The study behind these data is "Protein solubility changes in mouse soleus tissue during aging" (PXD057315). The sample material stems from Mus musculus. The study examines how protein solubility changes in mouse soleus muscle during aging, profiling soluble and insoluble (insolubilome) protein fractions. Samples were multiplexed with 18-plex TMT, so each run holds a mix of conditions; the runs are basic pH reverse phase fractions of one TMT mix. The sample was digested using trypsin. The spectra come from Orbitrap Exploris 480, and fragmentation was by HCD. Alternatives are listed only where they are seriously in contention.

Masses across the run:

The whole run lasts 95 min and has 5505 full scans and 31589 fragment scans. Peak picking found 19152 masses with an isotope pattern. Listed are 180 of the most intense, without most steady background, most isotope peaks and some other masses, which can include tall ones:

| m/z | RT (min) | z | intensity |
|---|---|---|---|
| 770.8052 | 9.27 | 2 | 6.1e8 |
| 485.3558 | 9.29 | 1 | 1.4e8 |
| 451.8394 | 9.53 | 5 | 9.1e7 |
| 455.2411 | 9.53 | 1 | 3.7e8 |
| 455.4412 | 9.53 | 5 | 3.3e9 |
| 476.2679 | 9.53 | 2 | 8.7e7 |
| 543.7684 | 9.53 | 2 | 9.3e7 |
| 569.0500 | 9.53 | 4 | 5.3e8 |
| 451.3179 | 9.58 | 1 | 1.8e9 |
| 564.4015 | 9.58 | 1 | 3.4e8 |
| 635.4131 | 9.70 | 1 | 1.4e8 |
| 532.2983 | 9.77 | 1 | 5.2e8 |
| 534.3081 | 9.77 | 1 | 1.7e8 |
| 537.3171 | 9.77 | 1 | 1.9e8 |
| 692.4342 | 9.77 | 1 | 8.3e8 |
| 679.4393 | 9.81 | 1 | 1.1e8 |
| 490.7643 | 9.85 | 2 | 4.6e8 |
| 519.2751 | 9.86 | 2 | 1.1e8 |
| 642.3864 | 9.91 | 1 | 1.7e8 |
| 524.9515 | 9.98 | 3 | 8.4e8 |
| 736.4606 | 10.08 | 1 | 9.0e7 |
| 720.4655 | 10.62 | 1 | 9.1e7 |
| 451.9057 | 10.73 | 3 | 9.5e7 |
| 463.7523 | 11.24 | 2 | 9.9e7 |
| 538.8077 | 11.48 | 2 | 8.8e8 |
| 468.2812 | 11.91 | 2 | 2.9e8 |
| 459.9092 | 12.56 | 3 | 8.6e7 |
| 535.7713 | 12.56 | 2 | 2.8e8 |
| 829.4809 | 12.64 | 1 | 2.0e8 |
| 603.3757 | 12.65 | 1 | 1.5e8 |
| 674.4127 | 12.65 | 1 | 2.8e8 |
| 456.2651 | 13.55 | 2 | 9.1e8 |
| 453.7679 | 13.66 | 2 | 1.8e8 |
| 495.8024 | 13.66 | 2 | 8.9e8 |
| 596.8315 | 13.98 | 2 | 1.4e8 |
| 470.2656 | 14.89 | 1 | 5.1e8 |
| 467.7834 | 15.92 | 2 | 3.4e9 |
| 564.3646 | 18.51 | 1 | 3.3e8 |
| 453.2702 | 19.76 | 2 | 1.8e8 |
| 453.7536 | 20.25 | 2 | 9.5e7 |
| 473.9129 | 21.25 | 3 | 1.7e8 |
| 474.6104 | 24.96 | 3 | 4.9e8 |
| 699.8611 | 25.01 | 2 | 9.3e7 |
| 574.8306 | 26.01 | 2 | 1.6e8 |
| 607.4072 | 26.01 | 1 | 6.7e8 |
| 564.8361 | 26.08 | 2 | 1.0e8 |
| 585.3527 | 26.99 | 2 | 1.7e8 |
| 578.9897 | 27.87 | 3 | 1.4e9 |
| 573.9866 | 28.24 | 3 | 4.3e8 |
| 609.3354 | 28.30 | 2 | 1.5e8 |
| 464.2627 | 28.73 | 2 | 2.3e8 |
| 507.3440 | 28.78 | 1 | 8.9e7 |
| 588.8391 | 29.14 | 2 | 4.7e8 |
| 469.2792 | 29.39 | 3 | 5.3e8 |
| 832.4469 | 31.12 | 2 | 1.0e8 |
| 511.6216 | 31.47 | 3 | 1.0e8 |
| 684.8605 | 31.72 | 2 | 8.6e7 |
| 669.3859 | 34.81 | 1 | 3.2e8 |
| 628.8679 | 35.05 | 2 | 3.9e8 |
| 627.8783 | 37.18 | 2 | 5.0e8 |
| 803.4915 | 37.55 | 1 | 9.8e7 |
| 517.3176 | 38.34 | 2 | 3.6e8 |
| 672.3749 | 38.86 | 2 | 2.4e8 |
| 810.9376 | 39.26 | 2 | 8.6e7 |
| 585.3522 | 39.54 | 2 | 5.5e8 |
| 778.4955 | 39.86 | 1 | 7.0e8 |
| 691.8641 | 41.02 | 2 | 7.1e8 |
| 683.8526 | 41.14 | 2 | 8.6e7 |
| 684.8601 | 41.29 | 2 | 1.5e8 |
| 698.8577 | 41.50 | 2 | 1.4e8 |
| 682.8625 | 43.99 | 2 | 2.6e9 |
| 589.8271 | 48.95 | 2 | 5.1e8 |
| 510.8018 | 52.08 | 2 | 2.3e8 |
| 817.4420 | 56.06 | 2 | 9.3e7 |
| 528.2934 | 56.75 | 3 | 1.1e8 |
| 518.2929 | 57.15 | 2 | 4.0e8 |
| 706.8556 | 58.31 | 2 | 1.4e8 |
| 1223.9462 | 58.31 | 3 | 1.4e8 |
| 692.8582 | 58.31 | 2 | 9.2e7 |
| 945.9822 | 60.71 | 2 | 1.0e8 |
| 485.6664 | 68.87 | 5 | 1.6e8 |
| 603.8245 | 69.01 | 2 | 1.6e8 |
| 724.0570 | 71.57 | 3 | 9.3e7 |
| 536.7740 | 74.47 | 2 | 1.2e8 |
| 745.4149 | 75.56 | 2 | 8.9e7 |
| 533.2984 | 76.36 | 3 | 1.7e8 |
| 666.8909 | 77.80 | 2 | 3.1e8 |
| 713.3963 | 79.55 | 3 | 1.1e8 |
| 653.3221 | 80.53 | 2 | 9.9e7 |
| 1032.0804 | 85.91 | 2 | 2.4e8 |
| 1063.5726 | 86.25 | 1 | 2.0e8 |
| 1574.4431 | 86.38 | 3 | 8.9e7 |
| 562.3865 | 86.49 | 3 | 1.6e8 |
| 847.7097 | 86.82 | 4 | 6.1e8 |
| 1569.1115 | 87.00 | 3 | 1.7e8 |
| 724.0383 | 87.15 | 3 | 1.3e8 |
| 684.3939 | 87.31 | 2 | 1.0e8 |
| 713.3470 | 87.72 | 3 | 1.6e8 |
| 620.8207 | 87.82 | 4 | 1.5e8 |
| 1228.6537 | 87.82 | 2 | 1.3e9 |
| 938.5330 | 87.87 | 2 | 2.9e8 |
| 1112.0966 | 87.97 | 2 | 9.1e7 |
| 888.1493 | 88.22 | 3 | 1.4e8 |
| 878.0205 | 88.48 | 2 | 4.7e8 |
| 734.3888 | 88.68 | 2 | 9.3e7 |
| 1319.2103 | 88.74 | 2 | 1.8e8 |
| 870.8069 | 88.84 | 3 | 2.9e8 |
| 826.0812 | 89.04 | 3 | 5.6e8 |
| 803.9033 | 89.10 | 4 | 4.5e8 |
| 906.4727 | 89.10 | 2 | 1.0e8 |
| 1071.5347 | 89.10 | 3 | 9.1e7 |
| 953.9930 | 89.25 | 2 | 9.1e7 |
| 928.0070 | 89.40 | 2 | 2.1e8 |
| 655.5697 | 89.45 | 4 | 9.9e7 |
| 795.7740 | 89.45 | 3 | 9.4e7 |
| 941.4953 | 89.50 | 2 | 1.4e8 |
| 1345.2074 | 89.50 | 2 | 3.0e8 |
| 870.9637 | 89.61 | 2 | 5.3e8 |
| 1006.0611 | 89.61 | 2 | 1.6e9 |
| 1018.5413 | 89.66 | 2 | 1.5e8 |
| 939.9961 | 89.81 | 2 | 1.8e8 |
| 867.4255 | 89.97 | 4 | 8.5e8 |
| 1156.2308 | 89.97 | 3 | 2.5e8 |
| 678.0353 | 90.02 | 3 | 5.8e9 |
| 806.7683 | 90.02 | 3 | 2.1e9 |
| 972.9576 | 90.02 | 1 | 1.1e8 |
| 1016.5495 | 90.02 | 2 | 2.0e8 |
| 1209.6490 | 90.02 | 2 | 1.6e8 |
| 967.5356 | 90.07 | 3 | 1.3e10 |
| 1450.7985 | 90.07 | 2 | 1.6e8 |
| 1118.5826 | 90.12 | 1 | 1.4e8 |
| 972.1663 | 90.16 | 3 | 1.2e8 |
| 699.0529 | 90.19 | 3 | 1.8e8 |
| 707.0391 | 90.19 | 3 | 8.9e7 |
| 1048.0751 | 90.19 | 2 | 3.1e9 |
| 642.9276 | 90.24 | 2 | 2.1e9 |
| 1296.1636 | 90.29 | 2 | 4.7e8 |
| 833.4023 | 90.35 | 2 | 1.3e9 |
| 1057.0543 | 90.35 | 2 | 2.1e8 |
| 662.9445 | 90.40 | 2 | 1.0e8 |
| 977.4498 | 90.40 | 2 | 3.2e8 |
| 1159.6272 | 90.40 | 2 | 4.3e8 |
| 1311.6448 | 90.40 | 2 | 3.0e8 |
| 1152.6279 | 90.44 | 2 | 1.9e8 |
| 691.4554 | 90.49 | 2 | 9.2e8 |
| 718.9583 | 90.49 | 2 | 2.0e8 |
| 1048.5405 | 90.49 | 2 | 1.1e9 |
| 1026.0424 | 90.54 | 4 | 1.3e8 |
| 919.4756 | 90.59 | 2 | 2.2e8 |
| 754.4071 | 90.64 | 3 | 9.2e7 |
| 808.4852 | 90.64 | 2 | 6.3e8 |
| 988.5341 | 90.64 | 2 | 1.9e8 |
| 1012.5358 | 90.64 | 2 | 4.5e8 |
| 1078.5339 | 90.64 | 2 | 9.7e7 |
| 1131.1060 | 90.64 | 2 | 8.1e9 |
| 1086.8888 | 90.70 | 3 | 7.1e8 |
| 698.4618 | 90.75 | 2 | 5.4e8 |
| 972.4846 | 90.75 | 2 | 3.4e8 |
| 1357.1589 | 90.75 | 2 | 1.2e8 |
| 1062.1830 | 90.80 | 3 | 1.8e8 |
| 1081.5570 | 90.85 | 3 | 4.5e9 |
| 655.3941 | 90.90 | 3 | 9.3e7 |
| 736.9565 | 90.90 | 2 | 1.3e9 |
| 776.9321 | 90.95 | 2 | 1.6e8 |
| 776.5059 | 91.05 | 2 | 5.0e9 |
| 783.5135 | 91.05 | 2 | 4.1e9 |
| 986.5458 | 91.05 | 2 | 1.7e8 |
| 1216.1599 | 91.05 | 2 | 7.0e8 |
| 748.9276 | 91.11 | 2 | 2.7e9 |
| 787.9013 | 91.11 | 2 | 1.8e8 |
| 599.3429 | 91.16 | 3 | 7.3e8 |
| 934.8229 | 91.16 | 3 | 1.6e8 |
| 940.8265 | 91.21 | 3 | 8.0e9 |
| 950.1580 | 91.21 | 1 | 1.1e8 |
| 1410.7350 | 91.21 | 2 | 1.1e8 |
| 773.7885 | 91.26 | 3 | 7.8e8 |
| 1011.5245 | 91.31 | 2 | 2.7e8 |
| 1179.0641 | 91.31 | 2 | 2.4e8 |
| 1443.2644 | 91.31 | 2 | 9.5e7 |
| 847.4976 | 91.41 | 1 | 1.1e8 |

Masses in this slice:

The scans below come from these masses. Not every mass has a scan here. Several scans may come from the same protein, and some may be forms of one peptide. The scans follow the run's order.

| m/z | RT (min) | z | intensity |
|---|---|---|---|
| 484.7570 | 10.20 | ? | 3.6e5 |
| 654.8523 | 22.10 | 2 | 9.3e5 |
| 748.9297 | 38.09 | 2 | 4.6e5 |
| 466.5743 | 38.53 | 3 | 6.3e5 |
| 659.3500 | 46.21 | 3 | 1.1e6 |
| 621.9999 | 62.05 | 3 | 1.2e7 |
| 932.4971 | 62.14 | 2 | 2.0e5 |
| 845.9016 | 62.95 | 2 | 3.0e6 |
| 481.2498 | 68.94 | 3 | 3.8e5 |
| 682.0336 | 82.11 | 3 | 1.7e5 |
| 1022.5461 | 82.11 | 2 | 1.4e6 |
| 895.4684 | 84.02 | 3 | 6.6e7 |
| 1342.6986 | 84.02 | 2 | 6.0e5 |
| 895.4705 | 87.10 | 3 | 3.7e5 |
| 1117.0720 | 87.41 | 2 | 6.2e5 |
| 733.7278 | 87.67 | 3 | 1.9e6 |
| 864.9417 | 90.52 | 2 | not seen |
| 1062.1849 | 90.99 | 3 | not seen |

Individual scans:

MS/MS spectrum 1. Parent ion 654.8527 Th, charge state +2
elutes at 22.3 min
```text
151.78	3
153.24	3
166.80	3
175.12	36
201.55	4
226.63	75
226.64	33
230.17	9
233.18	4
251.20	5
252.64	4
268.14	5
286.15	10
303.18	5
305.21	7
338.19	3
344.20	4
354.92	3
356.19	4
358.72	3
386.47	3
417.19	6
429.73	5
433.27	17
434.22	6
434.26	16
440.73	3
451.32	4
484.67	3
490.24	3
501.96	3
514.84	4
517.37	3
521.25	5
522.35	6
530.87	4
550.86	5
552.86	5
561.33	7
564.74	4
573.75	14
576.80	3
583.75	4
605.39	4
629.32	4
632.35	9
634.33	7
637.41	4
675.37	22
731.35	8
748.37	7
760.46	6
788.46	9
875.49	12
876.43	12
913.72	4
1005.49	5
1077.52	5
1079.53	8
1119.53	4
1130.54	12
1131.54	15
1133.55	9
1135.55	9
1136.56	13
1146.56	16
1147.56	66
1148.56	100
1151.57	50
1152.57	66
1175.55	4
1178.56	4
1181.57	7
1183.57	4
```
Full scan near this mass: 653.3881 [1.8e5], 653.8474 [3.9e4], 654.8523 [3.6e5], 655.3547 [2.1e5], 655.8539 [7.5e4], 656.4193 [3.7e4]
Leading candidate: [TMTpro]-QQNISMQR [very strong]
Protein: Pericentriolar material 1 protein (Pcm1, Q9R0L6)
Marked peaks: 175.12 [y1], 303.18 [y2], 434.22 [y3], 521.25 [y4], 634.33 [y5], 748.37 [y6], 876.43 [y7], 433.27 [b1], 561.33 [b2], 675.37 [b3], 788.46 [b4], 875.49 [b5], 286.15 [y2-NH3], 417.19 [y3-NH3], 731.35 [y6-NH3], 760.46 [a4], 305.21 [cleaved tag]

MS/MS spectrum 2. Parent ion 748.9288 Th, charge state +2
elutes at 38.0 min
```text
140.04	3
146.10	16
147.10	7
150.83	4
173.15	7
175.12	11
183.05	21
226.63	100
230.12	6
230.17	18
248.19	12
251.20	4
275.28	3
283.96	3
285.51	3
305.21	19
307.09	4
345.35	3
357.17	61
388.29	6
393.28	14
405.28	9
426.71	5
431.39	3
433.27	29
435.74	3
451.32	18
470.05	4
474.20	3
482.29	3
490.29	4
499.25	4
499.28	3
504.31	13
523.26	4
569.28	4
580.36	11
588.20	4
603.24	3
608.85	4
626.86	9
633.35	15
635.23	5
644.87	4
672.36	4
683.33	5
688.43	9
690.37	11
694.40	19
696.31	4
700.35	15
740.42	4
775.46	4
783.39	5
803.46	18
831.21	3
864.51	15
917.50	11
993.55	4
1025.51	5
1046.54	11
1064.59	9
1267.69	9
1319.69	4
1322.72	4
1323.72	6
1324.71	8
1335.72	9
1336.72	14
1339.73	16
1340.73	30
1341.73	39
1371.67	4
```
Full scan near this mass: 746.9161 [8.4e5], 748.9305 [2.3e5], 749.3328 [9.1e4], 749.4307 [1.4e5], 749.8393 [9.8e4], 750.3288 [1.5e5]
Leading candidate: [TMTpro]-QAEGLNEK[TMTpro] [very strong]
Protein: ATP-dependent DNA helicase Q1 (Recql, Q9Z129)
Marked peaks: 451.32 [y1], 580.36 [y2], 694.40 [y3], 864.51 [y5], 993.55 [y6], 1064.59 [y7], 433.27 [b1], 504.31 [b2], 633.35 [b3], 690.37 [b4], 803.46 [b5], 917.50 [b6], 1046.54 [b7], 672.36 [b4-H2O], 405.28 [a1], 775.46 [a5], 740.42 [parent-NH3²⁺], 305.21 [cleaved tag]

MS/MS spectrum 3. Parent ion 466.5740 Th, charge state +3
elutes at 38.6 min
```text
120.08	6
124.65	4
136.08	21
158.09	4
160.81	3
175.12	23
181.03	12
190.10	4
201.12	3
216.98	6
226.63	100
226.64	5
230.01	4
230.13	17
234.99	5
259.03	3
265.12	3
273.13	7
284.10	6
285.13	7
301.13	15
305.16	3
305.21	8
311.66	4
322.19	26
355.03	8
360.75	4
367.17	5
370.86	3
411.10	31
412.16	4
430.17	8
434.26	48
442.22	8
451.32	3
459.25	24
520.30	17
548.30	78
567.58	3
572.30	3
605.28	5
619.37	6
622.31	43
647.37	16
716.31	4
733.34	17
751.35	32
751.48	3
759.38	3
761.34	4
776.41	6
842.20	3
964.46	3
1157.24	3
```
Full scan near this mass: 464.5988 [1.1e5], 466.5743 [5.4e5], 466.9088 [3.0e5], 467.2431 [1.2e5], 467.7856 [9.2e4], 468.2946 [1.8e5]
Leading candidate: [TMTpro]-ENVEYHFR [very strong]
Protein: Titin (Ttn, A2ASS6)
Marked peaks: 175.12 [y1], 322.19 [y2], 459.25 [y3], 230.13 [y3²⁺], 622.31 [y4], 311.66 [y4²⁺], 751.35 [y5], 964.46 [y7], 434.26 [b1], 548.30 [b2], 647.37 [b3], 776.41 [b4], 158.09 [y1-NH3], 305.16 [y2-NH3], 442.22 [y3-NH3], 605.28 [y4-NH3], 733.34 [y5-H2O], 367.17 [y5-H2O²⁺], 759.38 [b4-NH3], 520.30 [a2], 619.37 [a3], 273.13 [internal-YH-CO], 285.13 [internal-HF], 301.13 [internal-YH], 412.16 [internal-EYH-H2O], 430.17 [internal-EYH], 120.08 [Imm-F], 136.08 [Imm-Y], 305.21 [cleaved tag]

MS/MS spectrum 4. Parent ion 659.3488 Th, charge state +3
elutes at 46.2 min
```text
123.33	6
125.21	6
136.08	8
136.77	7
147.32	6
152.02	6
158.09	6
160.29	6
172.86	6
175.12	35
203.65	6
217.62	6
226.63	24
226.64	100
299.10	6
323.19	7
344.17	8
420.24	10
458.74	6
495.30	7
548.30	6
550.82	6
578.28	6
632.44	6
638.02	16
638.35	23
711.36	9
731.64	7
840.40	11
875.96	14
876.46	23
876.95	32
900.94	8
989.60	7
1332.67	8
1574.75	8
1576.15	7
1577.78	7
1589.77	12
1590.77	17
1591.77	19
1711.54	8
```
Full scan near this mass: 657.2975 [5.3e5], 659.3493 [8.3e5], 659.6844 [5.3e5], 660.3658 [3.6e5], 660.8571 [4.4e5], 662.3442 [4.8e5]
Leading candidate: [TMTpro]-DQYEM[Oxidation]PGK[TMTpro]LDR [very strong]
Protein: Titin (Ttn, A2ASS6)
Marked peaks: 175.12 [y1], 989.60 [y6], 495.30 [y6²⁺], 420.24 [b1], 548.30 [b2], 711.36 [b3], 840.40 [b4], 158.09 [y1-NH3], 638.02 [parent-CH4SO³⁺], 136.08 [Imm-Y], 638.35 [parent-CH4SO³⁺ iso1]

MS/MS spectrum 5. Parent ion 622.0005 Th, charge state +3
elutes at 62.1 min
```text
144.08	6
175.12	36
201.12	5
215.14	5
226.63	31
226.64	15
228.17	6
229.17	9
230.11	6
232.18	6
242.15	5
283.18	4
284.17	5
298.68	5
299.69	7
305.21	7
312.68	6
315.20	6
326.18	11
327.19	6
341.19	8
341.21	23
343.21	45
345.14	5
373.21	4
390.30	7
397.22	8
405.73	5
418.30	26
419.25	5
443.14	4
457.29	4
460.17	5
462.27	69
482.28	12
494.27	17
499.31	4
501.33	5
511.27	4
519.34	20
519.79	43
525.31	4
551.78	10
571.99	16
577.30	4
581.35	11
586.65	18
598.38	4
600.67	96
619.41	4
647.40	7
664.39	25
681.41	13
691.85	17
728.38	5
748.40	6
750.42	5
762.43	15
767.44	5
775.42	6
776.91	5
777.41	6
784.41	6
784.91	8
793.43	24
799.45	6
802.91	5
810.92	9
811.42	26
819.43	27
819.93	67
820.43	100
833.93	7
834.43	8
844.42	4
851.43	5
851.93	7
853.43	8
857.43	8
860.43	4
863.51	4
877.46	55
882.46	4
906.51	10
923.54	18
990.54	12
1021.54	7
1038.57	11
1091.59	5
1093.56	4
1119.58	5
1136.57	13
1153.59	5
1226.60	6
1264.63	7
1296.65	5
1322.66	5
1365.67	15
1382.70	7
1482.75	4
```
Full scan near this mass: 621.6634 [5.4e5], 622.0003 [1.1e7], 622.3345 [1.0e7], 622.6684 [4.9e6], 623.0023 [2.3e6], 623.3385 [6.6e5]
Leading candidate: [TMTpro]-LTQDDLEM[Oxidation]VRPAR [very strong]
Protein: Titin (Ttn, A2ASS6)
Marked peaks: 175.12 [y1], 343.21 [y3], 499.31 [y4], 598.38 [y5], 299.69 [y5²⁺], 373.21 [y6²⁺], 494.27 [y8²⁺], 551.78 [y9²⁺], 418.30 [b1], 519.34 [b2], 647.40 [b3], 762.43 [b4], 877.46 [b5], 990.54 [b6], 1119.58 [b7], 326.18 [y3-NH3], 482.28 [y4-NH3], 581.35 [y5-NH3], 681.41 [y6-CH4SO], 728.38 [y6-NH3], 341.21 [y6-CH4SO²⁺], 857.43 [y7-NH3], 923.54 [y8-CH4SO], 462.27 [y8-CH4SO²⁺], 1038.57 [y9-CH4SO], 519.79 [y9-CH4SO²⁺], 1153.59 [y10-CH4SO], 1382.70 [y12-CH4SO], 501.33 [b2-H2O], 860.43 [b5-NH3], 390.30 [a1], 619.41 [a3], 1091.59 [a7], 600.67 [parent-CH4SO³⁺], 345.14 [internal-TQD], 460.17 [internal-TQDD], 305.21 [cleaved tag]

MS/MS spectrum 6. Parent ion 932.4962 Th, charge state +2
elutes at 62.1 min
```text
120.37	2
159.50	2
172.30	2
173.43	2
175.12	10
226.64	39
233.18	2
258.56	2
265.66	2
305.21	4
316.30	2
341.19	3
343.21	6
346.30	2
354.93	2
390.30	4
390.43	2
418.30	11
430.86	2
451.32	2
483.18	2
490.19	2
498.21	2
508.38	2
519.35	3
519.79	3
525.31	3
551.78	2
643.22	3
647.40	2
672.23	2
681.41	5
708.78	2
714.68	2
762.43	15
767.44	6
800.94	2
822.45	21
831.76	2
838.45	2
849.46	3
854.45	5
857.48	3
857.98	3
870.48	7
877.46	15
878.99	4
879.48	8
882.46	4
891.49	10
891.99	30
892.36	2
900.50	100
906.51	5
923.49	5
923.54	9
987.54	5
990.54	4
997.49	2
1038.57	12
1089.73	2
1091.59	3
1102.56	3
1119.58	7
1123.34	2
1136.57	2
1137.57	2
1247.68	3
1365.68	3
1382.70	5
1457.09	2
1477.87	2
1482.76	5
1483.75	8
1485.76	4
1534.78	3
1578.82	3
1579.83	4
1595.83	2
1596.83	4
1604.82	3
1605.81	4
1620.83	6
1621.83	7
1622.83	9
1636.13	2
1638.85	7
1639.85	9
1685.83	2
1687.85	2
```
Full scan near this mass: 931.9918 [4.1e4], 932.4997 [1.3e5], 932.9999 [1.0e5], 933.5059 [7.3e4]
The same neutral mass as scan 5, in a different charge state and at about the same time. Recurring here: scan 5's b3, b4, b5, b6, b7, y1, y3 and y9²⁺.
Leading candidate: [TMTpro]-LTQDDLEM[Oxidation]VRPAR [very strong]
Protein: Titin (Ttn, A2ASS6)
Marked peaks: 175.12 [y1], 343.21 [y3], 987.54 [y8], 1102.56 [y9], 551.78 [y9²⁺], 418.30 [b1], 519.35 [b2], 647.40 [b3], 762.43 [b4], 877.46 [b5], 990.54 [b6], 1119.58 [b7], 1365.68 [b9], 681.41 [y6-CH4SO], 923.54 [y8-CH4SO], 1038.57 [y9-CH4SO], 519.79 [y9-CH4SO²⁺], 1382.70 [y12-CH4SO], 390.30 [a1], 849.46 [a5], 1091.59 [a7], 900.50 [parent-CH4SO²⁺], 923.49 [parent-H2O²⁺], 305.21 [cleaved tag]

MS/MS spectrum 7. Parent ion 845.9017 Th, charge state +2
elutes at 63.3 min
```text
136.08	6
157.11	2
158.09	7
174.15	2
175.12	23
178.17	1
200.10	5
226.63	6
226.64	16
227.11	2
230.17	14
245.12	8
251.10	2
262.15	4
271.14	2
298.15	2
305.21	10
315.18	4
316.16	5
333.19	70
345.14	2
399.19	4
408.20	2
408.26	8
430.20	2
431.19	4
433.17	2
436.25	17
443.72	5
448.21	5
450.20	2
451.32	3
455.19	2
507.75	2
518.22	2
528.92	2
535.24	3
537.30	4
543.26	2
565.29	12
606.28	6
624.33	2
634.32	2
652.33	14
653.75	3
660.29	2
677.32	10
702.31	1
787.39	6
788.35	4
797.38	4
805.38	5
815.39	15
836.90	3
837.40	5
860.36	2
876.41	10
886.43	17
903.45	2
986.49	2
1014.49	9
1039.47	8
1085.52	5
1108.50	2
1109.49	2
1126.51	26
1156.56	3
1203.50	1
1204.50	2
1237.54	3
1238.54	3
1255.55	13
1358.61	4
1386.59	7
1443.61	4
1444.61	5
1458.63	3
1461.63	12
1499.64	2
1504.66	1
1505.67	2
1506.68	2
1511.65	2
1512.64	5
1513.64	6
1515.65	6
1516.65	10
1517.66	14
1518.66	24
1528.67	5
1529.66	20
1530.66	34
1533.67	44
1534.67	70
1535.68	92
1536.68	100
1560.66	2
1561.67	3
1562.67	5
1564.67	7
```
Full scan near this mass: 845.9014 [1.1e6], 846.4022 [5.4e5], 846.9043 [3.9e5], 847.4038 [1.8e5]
Leading candidate: [TMTpro]-MESYAQAASDASR [very strong]
Protein: Protein unc-45 homolog B (Unc45b, Q8CGY6)
Marked peaks: 175.12 [y1], 262.15 [y2], 333.19 [y3], 448.21 [y4], 535.24 [y5], 606.28 [y6], 677.32 [y7], 805.38 [y8], 876.41 [y9], 1039.47 [y10], 1126.51 [y11], 1255.55 [y12], 436.25 [b1], 565.29 [b2], 652.33 [b3], 815.39 [b4], 886.43 [b5], 1014.49 [b6], 1085.52 [b7], 1156.56 [b8], 1358.61 [b10], 157.11 [y1-H2O], 158.09 [y1-NH3], 245.12 [y2-NH3], 315.18 [y3-H2O], 316.16 [y3-NH3], 430.20 [y4-H2O], 431.19 [y4-NH3], 518.22 [y5-NH3], 660.29 [y7-NH3], 788.35 [y8-NH3], 1108.50 [y11-H2O], 1109.49 [y11-NH3], 1237.54 [y12-H2O], 634.32 [b3-H2O], 797.38 [b4-H2O], 408.26 [a1], 537.30 [a2], 624.33 [a3], 787.39 [a4], 986.49 [a6], 836.90 [parent-H2O²⁺], 837.40 [parent-NH3²⁺], 271.14 [internal-AQA], 345.14 [internal-AASD], 450.20 [internal-SYAQ], 136.08 [Imm-Y], 305.21 [cleaved tag], 1238.54 [y12-H2O iso1]

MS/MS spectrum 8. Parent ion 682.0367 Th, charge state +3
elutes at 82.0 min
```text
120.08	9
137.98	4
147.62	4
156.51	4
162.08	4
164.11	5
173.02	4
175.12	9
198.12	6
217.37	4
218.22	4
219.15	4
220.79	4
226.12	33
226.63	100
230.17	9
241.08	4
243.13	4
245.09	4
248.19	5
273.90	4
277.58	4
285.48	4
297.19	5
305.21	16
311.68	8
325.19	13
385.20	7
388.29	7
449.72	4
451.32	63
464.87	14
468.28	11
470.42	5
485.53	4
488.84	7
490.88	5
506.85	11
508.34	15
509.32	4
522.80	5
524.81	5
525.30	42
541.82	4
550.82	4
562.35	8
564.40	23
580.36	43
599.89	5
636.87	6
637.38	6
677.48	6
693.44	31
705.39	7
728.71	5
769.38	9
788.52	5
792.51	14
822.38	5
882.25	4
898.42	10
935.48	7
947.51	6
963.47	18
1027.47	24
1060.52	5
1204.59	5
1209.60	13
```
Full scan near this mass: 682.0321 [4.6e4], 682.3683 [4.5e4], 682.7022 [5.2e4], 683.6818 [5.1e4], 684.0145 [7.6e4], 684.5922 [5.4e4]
Leading candidate: [TMTpro]-YGPM[Oxidation]EEPQVIEK[TMTpro] [strong]
Protein: Phospholipid hydroperoxide glutathione peroxidase GPX4 (Gpx4, O70325)
Marked peaks: 451.32 [y1], 580.36 [y2], 693.44 [y3], 792.51 [y4], 509.32 [y6²⁺], 468.28 [b1], 525.30 [b2], 769.38 [b4], 898.42 [b5], 1027.47 [b6], 562.35 [y2-H2O], 705.39 [b4-CH4SO], 963.47 [b6-CH4SO], 1060.52 [b7-CH4SO], 325.19 [internal-PQV], 305.21 [cleaved tag]

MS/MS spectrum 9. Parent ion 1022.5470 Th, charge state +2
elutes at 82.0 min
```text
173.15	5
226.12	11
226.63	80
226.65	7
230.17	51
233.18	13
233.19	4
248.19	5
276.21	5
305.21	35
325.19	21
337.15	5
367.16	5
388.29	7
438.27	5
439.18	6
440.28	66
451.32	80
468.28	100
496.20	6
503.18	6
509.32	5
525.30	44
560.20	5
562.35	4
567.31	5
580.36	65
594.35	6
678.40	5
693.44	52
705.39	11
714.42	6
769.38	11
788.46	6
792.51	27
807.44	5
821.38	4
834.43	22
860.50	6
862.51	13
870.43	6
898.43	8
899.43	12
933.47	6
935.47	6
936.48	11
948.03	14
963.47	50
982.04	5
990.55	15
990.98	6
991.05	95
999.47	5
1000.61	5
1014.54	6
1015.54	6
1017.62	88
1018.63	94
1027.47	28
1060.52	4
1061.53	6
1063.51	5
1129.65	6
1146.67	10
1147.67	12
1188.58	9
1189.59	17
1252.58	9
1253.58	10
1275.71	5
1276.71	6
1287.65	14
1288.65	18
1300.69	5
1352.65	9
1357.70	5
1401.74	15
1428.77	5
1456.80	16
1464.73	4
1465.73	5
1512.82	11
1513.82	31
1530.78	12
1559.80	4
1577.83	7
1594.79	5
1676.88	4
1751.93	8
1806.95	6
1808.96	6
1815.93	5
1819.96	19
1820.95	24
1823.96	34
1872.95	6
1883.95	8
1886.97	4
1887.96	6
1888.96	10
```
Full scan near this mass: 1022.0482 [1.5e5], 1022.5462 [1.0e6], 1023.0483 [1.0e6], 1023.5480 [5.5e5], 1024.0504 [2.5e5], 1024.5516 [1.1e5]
Same neutral mass as scan 8, at another charge and at about the same time. The peaks in common include scan 8's b4, b5, b6, y1, y2, y3, y4 and y6²⁺.
Leading candidate: [TMTpro]-YGPM[Oxidation]EEPQVIEK[TMTpro] [very strong]
Protein: Phospholipid hydroperoxide glutathione peroxidase GPX4 (Gpx4, O70325)
Marked peaks: 451.32 [y1], 580.36 [y2], 693.44 [y3], 792.51 [y4], 1017.62 [y6], 509.32 [y6²⁺], 1146.67 [y7], 1275.71 [y8], 468.28 [b1], 525.30 [b2], 769.38 [b4], 898.43 [b5], 1027.47 [b6], 1252.58 [b8], 1464.73 [b10], 562.35 [y2-H2O], 1512.82 [y11-CH4SO], 705.39 [b4-CH4SO], 834.43 [b5-CH4SO], 963.47 [b6-CH4SO], 1060.52 [b7-CH4SO], 1188.58 [b8-CH4SO], 1287.65 [b9-CH4SO], 440.28 [a1], 594.35 [a3], 870.43 [a5], 999.47 [a6], 990.55 [parent-CH4SO²⁺], 325.19 [internal-PQV], 438.27 [internal-PQVI], 503.18 [internal-PM[Oxidation]EE], 567.31 [internal-PQVIE], 305.21 [cleaved tag], 1018.63 [y6 iso1], 1147.67 [y7 iso1], 1253.58 [b8 iso1], 1276.71 [y8 iso1], 1288.65 [b9-CH4SO iso1], 1465.73 [b10 iso1]

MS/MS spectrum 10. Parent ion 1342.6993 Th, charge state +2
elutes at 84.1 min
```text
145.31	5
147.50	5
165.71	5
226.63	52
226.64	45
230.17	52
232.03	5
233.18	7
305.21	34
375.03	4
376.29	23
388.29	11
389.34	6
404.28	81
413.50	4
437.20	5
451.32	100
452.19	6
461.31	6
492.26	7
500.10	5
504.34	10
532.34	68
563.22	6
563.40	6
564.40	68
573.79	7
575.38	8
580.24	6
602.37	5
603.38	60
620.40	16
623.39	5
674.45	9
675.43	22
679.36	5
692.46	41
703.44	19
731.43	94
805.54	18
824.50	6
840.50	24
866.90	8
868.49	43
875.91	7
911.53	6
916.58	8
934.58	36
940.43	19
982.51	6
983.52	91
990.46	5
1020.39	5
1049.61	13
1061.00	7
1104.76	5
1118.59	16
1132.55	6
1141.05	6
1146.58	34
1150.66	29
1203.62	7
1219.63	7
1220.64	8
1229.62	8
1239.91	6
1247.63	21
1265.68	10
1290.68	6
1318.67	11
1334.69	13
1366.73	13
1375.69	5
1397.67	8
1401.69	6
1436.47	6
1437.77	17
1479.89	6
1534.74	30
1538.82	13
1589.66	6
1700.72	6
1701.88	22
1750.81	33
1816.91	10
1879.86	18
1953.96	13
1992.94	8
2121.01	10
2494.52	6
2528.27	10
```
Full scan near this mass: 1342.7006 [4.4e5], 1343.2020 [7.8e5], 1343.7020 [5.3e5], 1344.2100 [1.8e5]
Leading candidate: [TMTpro]-VQAQHDYTATDTDELQLK[TMTpro] [very strong]
Protein: Myc box-dependent-interacting protein 1 (Bin1, O08539)
Marked peaks: 451.32 [y1], 564.40 [y2], 692.46 [y3], 805.54 [y4], 934.58 [y5], 1049.61 [y6], 1150.66 [y7], 1265.68 [y8], 1366.73 [y9], 1437.77 [y10], 1538.82 [y11], 1701.88 [y12], 1816.91 [y13], 1953.96 [y14], 1141.05 [y17²⁺], 404.28 [b1], 532.34 [b2], 603.38 [b3], 731.43 [b4], 868.49 [b5], 983.52 [b6], 1146.58 [b7], 1247.63 [b8], 1318.67 [b9], 1534.74 [b11], 1750.81 [b13], 875.91 [b13²⁺], 1879.86 [b14], 940.43 [b14²⁺], 1992.94 [b15], 2121.01 [b16], 1061.00 [b16²⁺], 674.45 [y3-H2O], 675.43 [y3-NH3], 916.58 [y5-H2O], 1132.55 [y17-NH3²⁺], 1229.62 [b8-H2O], 1401.69 [b10-H2O], 866.90 [b13-H2O²⁺], 376.29 [a1], 504.34 [a2], 575.38 [a3], 703.44 [a4], 840.50 [a5], 1118.59 [a7], 1219.63 [a8], 1290.68 [a9], 437.20 [internal-YTAT], 452.19 [internal-AQHD], 305.21 [cleaved tag], 1220.64 [a8 iso1]

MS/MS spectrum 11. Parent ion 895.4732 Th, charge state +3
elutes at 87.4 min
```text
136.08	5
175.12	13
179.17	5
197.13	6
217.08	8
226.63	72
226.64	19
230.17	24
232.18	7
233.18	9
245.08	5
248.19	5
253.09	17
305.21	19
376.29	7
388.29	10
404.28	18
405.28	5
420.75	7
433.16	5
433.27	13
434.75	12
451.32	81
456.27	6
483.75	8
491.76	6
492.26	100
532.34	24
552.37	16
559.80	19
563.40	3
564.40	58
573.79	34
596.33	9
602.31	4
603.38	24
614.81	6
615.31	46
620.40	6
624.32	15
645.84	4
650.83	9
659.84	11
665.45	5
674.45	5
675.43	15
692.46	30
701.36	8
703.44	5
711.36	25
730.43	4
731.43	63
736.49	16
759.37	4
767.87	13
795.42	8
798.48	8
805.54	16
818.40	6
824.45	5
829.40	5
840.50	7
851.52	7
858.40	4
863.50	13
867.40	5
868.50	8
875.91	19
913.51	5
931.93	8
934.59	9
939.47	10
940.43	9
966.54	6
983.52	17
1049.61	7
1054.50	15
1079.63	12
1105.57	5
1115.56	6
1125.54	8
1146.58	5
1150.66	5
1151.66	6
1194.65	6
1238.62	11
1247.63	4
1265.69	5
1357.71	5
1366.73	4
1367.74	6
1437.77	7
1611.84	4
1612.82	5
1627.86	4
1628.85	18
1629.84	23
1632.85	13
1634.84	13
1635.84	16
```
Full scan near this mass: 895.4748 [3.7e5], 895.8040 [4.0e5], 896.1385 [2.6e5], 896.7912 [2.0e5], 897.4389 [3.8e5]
The same neutral mass as scan 10, in a different charge state, but 3 min later. The peaks in common include scan 10's y3, y4, y5, y6, y7, y8, y9 and y10.
Leading candidate: [TMTpro]-VQAQHDYTATDTDELQLK[TMTpro] [very strong]
Protein: Myc box-dependent-interacting protein 1 (Bin1, O08539)
Marked peaks: 451.32 [y1], 564.40 [y2], 692.46 [y3], 805.54 [y4], 934.59 [y5], 1049.61 [y6], 1150.66 [y7], 1265.69 [y8], 1366.73 [y9], 1437.77 [y10], 404.28 [b1], 532.34 [b2], 603.38 [b3], 731.43 [b4], 868.50 [b5], 434.75 [b5²⁺], 983.52 [b6], 492.26 [b6²⁺], 1146.58 [b7], 573.79 [b7²⁺], 1247.63 [b8], 624.32 [b8²⁺], 659.84 [b9²⁺], 767.87 [b11²⁺], 818.40 [b12²⁺], 875.91 [b13²⁺], 940.43 [b14²⁺], 674.45 [y3-H2O], 675.43 [y3-NH3], 483.75 [b6-NH3²⁺], 615.31 [b8-H2O²⁺], 650.83 [b9-H2O²⁺], 701.36 [b10-H2O²⁺], 867.40 [b13-NH3²⁺], 376.29 [a1], 703.44 [a4], 840.50 [a5], 217.08 [internal-TD], 245.08 [internal-DE], 253.09 [internal-HD], 433.16 [internal-TDTD], 136.08 [Imm-Y], 305.21 [cleaved tag], 1151.66 [y7 iso1], 1367.74 [y9 iso1]

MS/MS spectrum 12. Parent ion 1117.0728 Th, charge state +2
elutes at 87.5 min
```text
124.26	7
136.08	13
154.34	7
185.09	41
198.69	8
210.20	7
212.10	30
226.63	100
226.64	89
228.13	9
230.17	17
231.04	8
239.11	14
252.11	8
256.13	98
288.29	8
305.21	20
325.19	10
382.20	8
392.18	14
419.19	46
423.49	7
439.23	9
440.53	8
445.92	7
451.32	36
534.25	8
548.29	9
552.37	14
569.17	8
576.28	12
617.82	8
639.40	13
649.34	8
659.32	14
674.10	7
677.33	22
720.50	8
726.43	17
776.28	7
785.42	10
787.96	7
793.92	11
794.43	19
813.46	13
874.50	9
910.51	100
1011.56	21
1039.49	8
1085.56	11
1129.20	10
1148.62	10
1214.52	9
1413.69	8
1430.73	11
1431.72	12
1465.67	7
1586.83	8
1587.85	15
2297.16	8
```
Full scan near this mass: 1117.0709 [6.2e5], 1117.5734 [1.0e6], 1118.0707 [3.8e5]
Leading candidate: [Acetyl]-AAAYLDPNLNHTPSSSTK[TMTpro] [very strong]
Protein: Focal adhesion kinase 1 (Ptk2, P34152)
Marked peaks: 451.32 [y1], 552.37 [y2], 639.40 [y3], 726.43 [y4], 813.46 [y5], 910.51 [y6], 1011.56 [y7], 1148.62 [y8], 1586.83 [y12], 793.92 [y12²⁺], 185.09 [b2], 256.13 [b3], 419.19 [b4], 228.13 [a3], 212.10 [internal-PN], 239.11 [internal-HT], 252.11 [internal-NH], 325.19 [internal-PNL], 392.18 [internal-YLD], 439.23 [internal-PNLN], 576.28 [internal-PNLNH], 677.33 [internal-PNLNHT], 136.08 [Imm-Y], 305.21 [cleaved tag], 794.43 [y12²⁺ iso1], 1587.85 [y12 iso1]

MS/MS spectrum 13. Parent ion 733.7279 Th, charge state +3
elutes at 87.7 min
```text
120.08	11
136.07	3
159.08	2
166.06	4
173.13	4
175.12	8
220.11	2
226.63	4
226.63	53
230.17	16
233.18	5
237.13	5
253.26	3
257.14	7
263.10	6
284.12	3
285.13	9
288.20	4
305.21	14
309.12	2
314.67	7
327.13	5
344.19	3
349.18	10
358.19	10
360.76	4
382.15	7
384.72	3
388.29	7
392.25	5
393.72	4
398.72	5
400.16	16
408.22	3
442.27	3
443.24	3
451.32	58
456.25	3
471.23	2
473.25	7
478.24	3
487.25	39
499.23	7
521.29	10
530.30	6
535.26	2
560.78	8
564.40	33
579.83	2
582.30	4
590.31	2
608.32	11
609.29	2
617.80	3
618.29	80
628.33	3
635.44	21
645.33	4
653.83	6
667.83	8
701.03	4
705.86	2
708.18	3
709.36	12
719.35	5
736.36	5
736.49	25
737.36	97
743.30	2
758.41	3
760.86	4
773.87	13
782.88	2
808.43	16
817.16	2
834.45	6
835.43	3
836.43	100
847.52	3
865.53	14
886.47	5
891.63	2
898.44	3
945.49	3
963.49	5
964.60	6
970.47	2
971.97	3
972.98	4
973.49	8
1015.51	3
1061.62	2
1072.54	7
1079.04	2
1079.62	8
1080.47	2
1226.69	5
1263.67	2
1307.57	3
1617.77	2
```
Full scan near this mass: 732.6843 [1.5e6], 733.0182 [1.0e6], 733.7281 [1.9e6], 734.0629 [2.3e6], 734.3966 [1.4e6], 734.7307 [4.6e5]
Leading candidate: [TMTpro]-SESEVHFDVETAIK[TMTpro] [very strong]
Protein: Vacuolar protein sorting-associated protein 11 homolog (Vps11, Q91W86)
Marked peaks: 451.32 [y1], 564.40 [y2], 635.44 [y3], 736.49 [y4], 865.53 [y5], 964.60 [y6], 1079.62 [y7], 1226.69 [y8], 392.25 [b1], 521.29 [b2], 608.32 [b3], 737.36 [b4], 836.43 [b5], 973.49 [b6], 487.25 [b6²⁺], 560.78 [b7²⁺], 618.29 [b8²⁺], 667.83 [b9²⁺], 782.88 [b11²⁺], 847.52 [y5-H2O], 1061.62 [y7-H2O], 590.31 [b3-H2O], 719.35 [b4-H2O], 478.24 [b6-H2O²⁺], 609.29 [b8-H2O²⁺], 773.87 [b11-H2O²⁺], 1617.77 [b12-H2O], 709.36 [a4], 808.43 [a5], 945.49 [a6], 237.13 [internal-VH], 257.14 [internal-HF-CO], 263.10 [internal-FD], 285.13 [internal-HF], 400.16 [internal-HFD], 499.23 [internal-VHFD], 120.08 [Imm-F], 305.21 [cleaved tag]

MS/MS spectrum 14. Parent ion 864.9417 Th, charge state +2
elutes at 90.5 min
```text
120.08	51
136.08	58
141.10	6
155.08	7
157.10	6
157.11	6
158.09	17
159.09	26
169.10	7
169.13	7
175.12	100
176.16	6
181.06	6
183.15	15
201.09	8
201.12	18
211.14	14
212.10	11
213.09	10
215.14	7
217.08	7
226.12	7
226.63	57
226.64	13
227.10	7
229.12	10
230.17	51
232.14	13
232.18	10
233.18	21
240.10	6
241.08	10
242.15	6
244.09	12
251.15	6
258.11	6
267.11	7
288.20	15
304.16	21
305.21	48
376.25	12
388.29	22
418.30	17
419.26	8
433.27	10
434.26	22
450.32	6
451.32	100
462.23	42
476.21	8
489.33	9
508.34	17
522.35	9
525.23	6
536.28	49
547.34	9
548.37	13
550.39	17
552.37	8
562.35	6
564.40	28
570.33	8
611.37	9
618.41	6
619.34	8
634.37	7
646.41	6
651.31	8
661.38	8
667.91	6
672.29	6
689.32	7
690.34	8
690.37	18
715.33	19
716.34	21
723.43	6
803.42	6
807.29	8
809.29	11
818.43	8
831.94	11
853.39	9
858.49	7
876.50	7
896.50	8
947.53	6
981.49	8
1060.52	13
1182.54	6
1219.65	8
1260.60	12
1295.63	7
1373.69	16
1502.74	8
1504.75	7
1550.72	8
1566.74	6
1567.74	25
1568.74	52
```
Leading candidate: [TMTpro]-EISLEAMDFVDR [very strong]
Protein: Titin (Ttn, A2ASS6)
Marked peaks: 175.12 [y1], 536.28 [y4], 651.31 [y5], 853.39 [y7], 1182.54 [y10], 1295.63 [y11], 434.26 [b1], 547.34 [b2], 634.37 [b3], 876.50 [b5], 947.53 [b6], 157.11 [y1-H2O], 158.09 [y1-NH3], 858.49 [b5-H2O], 120.08 [Imm-F], 305.21 [cleaved tag]

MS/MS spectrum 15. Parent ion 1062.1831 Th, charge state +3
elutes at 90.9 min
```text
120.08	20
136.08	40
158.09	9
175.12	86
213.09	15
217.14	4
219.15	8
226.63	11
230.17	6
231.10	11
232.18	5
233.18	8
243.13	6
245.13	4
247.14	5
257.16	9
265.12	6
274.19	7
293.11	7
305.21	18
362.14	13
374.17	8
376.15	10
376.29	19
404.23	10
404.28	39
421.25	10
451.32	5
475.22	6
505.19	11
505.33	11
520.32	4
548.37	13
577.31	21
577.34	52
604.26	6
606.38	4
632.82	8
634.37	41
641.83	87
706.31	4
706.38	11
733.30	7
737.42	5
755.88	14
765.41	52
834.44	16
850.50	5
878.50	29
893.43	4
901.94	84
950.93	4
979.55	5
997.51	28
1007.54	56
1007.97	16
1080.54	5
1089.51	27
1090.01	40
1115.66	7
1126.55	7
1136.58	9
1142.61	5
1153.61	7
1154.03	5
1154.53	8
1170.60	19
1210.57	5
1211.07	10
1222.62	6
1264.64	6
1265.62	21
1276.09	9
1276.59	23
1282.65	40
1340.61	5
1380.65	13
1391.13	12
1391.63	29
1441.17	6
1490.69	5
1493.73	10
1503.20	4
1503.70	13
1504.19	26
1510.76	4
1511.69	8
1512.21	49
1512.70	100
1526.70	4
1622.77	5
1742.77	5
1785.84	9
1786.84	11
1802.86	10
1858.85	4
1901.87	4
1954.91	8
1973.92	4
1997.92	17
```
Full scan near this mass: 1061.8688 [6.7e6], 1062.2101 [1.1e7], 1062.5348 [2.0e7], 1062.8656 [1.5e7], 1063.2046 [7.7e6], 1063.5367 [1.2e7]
Leading candidate: [TMTpro]-VTEMLEYPDYELDERYQEGVFVR [very strong]
Protein: Titin (Ttn, A2ASS6)
Marked peaks: 175.12 [y1], 274.19 [y2], 421.25 [y3], 520.32 [y4], 577.34 [y5], 706.38 [y6], 834.44 [y7], 997.51 [y8], 1153.61 [y9], 577.31 [y9²⁺], 1282.65 [y10], 641.83 [y10²⁺], 1510.76 [y12], 755.88 [y12²⁺], 1802.86 [y14], 901.94 [y14²⁺], 1007.97 [y16²⁺], 1089.51 [y17²⁺], 1154.03 [y18²⁺], 1210.57 [y19²⁺], 1276.09 [y20²⁺], 1340.61 [y21²⁺], 1391.13 [y22²⁺], 404.28 [b1], 505.33 [b2], 634.37 [b3], 765.41 [b4], 878.50 [b5], 1007.54 [b6], 1170.60 [b7], 158.09 [y1-NH3], 257.16 [y2-NH3], 404.23 [y3-NH3], 1136.58 [y9-NH3], 1264.64 [y10-H2O], 1265.62 [y10-NH3], 632.82 [y10-H2O²⁺], 1380.65 [y11-NH3], 1493.73 [y12-NH3], 1622.77 [y13-NH3], 1785.84 [y14-NH3], 893.43 [y14-NH3²⁺], 950.93 [y15-NH3²⁺], 1997.92 [y16-NH3], 376.29 [a1], 606.38 [a3], 737.42 [a4], 850.50 [a5], 979.55 [a6], 1142.61 [a7], 213.09 [internal-PD], 217.14 [internal-ML-CO], 219.15 [internal-VF-CO], 231.10 [internal-TE], 243.13 [internal-LE], 245.13 [internal-ML], 247.14 [internal-VF], 265.12 [internal-EY-CO], 293.11 [internal-EY], 362.14 [internal-TEM], 374.17 [internal-EML], 376.15 [internal-YPD], 475.22 [internal-TEML], 505.19 [internal-EYPD], 733.30 [internal-PDYELD], 120.08 [Imm-F], 136.08 [Imm-Y], 305.21 [cleaved tag], 1090.01 [y17²⁺ iso1], 1154.53 [y18²⁺ iso1], 1211.07 [y19²⁺ iso1], 1276.59 [y20²⁺ iso1], 1391.63 [y22²⁺ iso1], 1786.84 [y14-NH3 iso1]

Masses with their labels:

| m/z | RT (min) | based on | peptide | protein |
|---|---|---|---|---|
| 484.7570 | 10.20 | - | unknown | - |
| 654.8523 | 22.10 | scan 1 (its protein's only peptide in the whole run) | [TMTpro]-QQNISMQR | Pcm1 (rests on one peptide) |
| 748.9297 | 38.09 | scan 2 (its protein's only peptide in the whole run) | [TMTpro]-QAEGLNEK[TMTpro] | Recql (rests on one peptide) |
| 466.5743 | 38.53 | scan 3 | [TMTpro]-ENVEYHFR | Ttn |
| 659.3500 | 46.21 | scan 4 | [TMTpro]-DQYEM[Oxidation]PGK[TMTpro]LDR | Ttn |
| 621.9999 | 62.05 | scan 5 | [TMTpro]-LTQDDLEM[Oxidation]VRPAR | Ttn |
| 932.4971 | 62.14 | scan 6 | [TMTpro]-LTQDDLEM[Oxidation]VRPAR | Ttn |
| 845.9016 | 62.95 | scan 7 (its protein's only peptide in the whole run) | [TMTpro]-MESYAQAASDASR | Unc45b (rests on one peptide) |
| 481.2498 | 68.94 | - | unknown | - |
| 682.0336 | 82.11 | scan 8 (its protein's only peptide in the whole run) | [TMTpro]-YGPM[Oxidation]EEPQVIEK[TMTpro] | Gpx4 (rests on one peptide) |
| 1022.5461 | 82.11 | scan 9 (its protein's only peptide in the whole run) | [TMTpro]-YGPM[Oxidation]EEPQVIEK[TMTpro] | Gpx4 (rests on one peptide) |
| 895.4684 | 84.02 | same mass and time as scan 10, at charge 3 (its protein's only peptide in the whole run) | [TMTpro]-VQAQHDYTATDTDELQLK[TMTpro] | Bin1 (rests on one peptide) |
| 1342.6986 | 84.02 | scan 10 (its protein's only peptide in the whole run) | [TMTpro]-VQAQHDYTATDTDELQLK[TMTpro] | Bin1 (rests on one peptide) |
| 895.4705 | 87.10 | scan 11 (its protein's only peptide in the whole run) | [TMTpro]-VQAQHDYTATDTDELQLK[TMTpro] | Bin1 (rests on one peptide) |
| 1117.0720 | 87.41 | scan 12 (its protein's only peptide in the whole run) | [Acetyl]-AAAYLDPNLNHTPSSSTK[TMTpro] | Ptk2 (rests on one peptide) |
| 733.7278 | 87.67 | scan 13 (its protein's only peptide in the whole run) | [TMTpro]-SESEVHFDVETAIK[TMTpro] | Vps11 (rests on one peptide) |
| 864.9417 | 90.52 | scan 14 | [TMTpro]-EISLEAMDFVDR | Ttn |
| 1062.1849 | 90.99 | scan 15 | [TMTpro]-VTEMLEYPDYELDERYQEGVFVR | Ttn |

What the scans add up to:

- Scans 3, 4, 5, 6, 14 and 15: 5 peptides of Titin (Ttn, A2ASS6). These scans cover residues 31916-31938, 32083-32090, 33262-33273, 33796-33806 and 33844-33856 of its 35213 residues.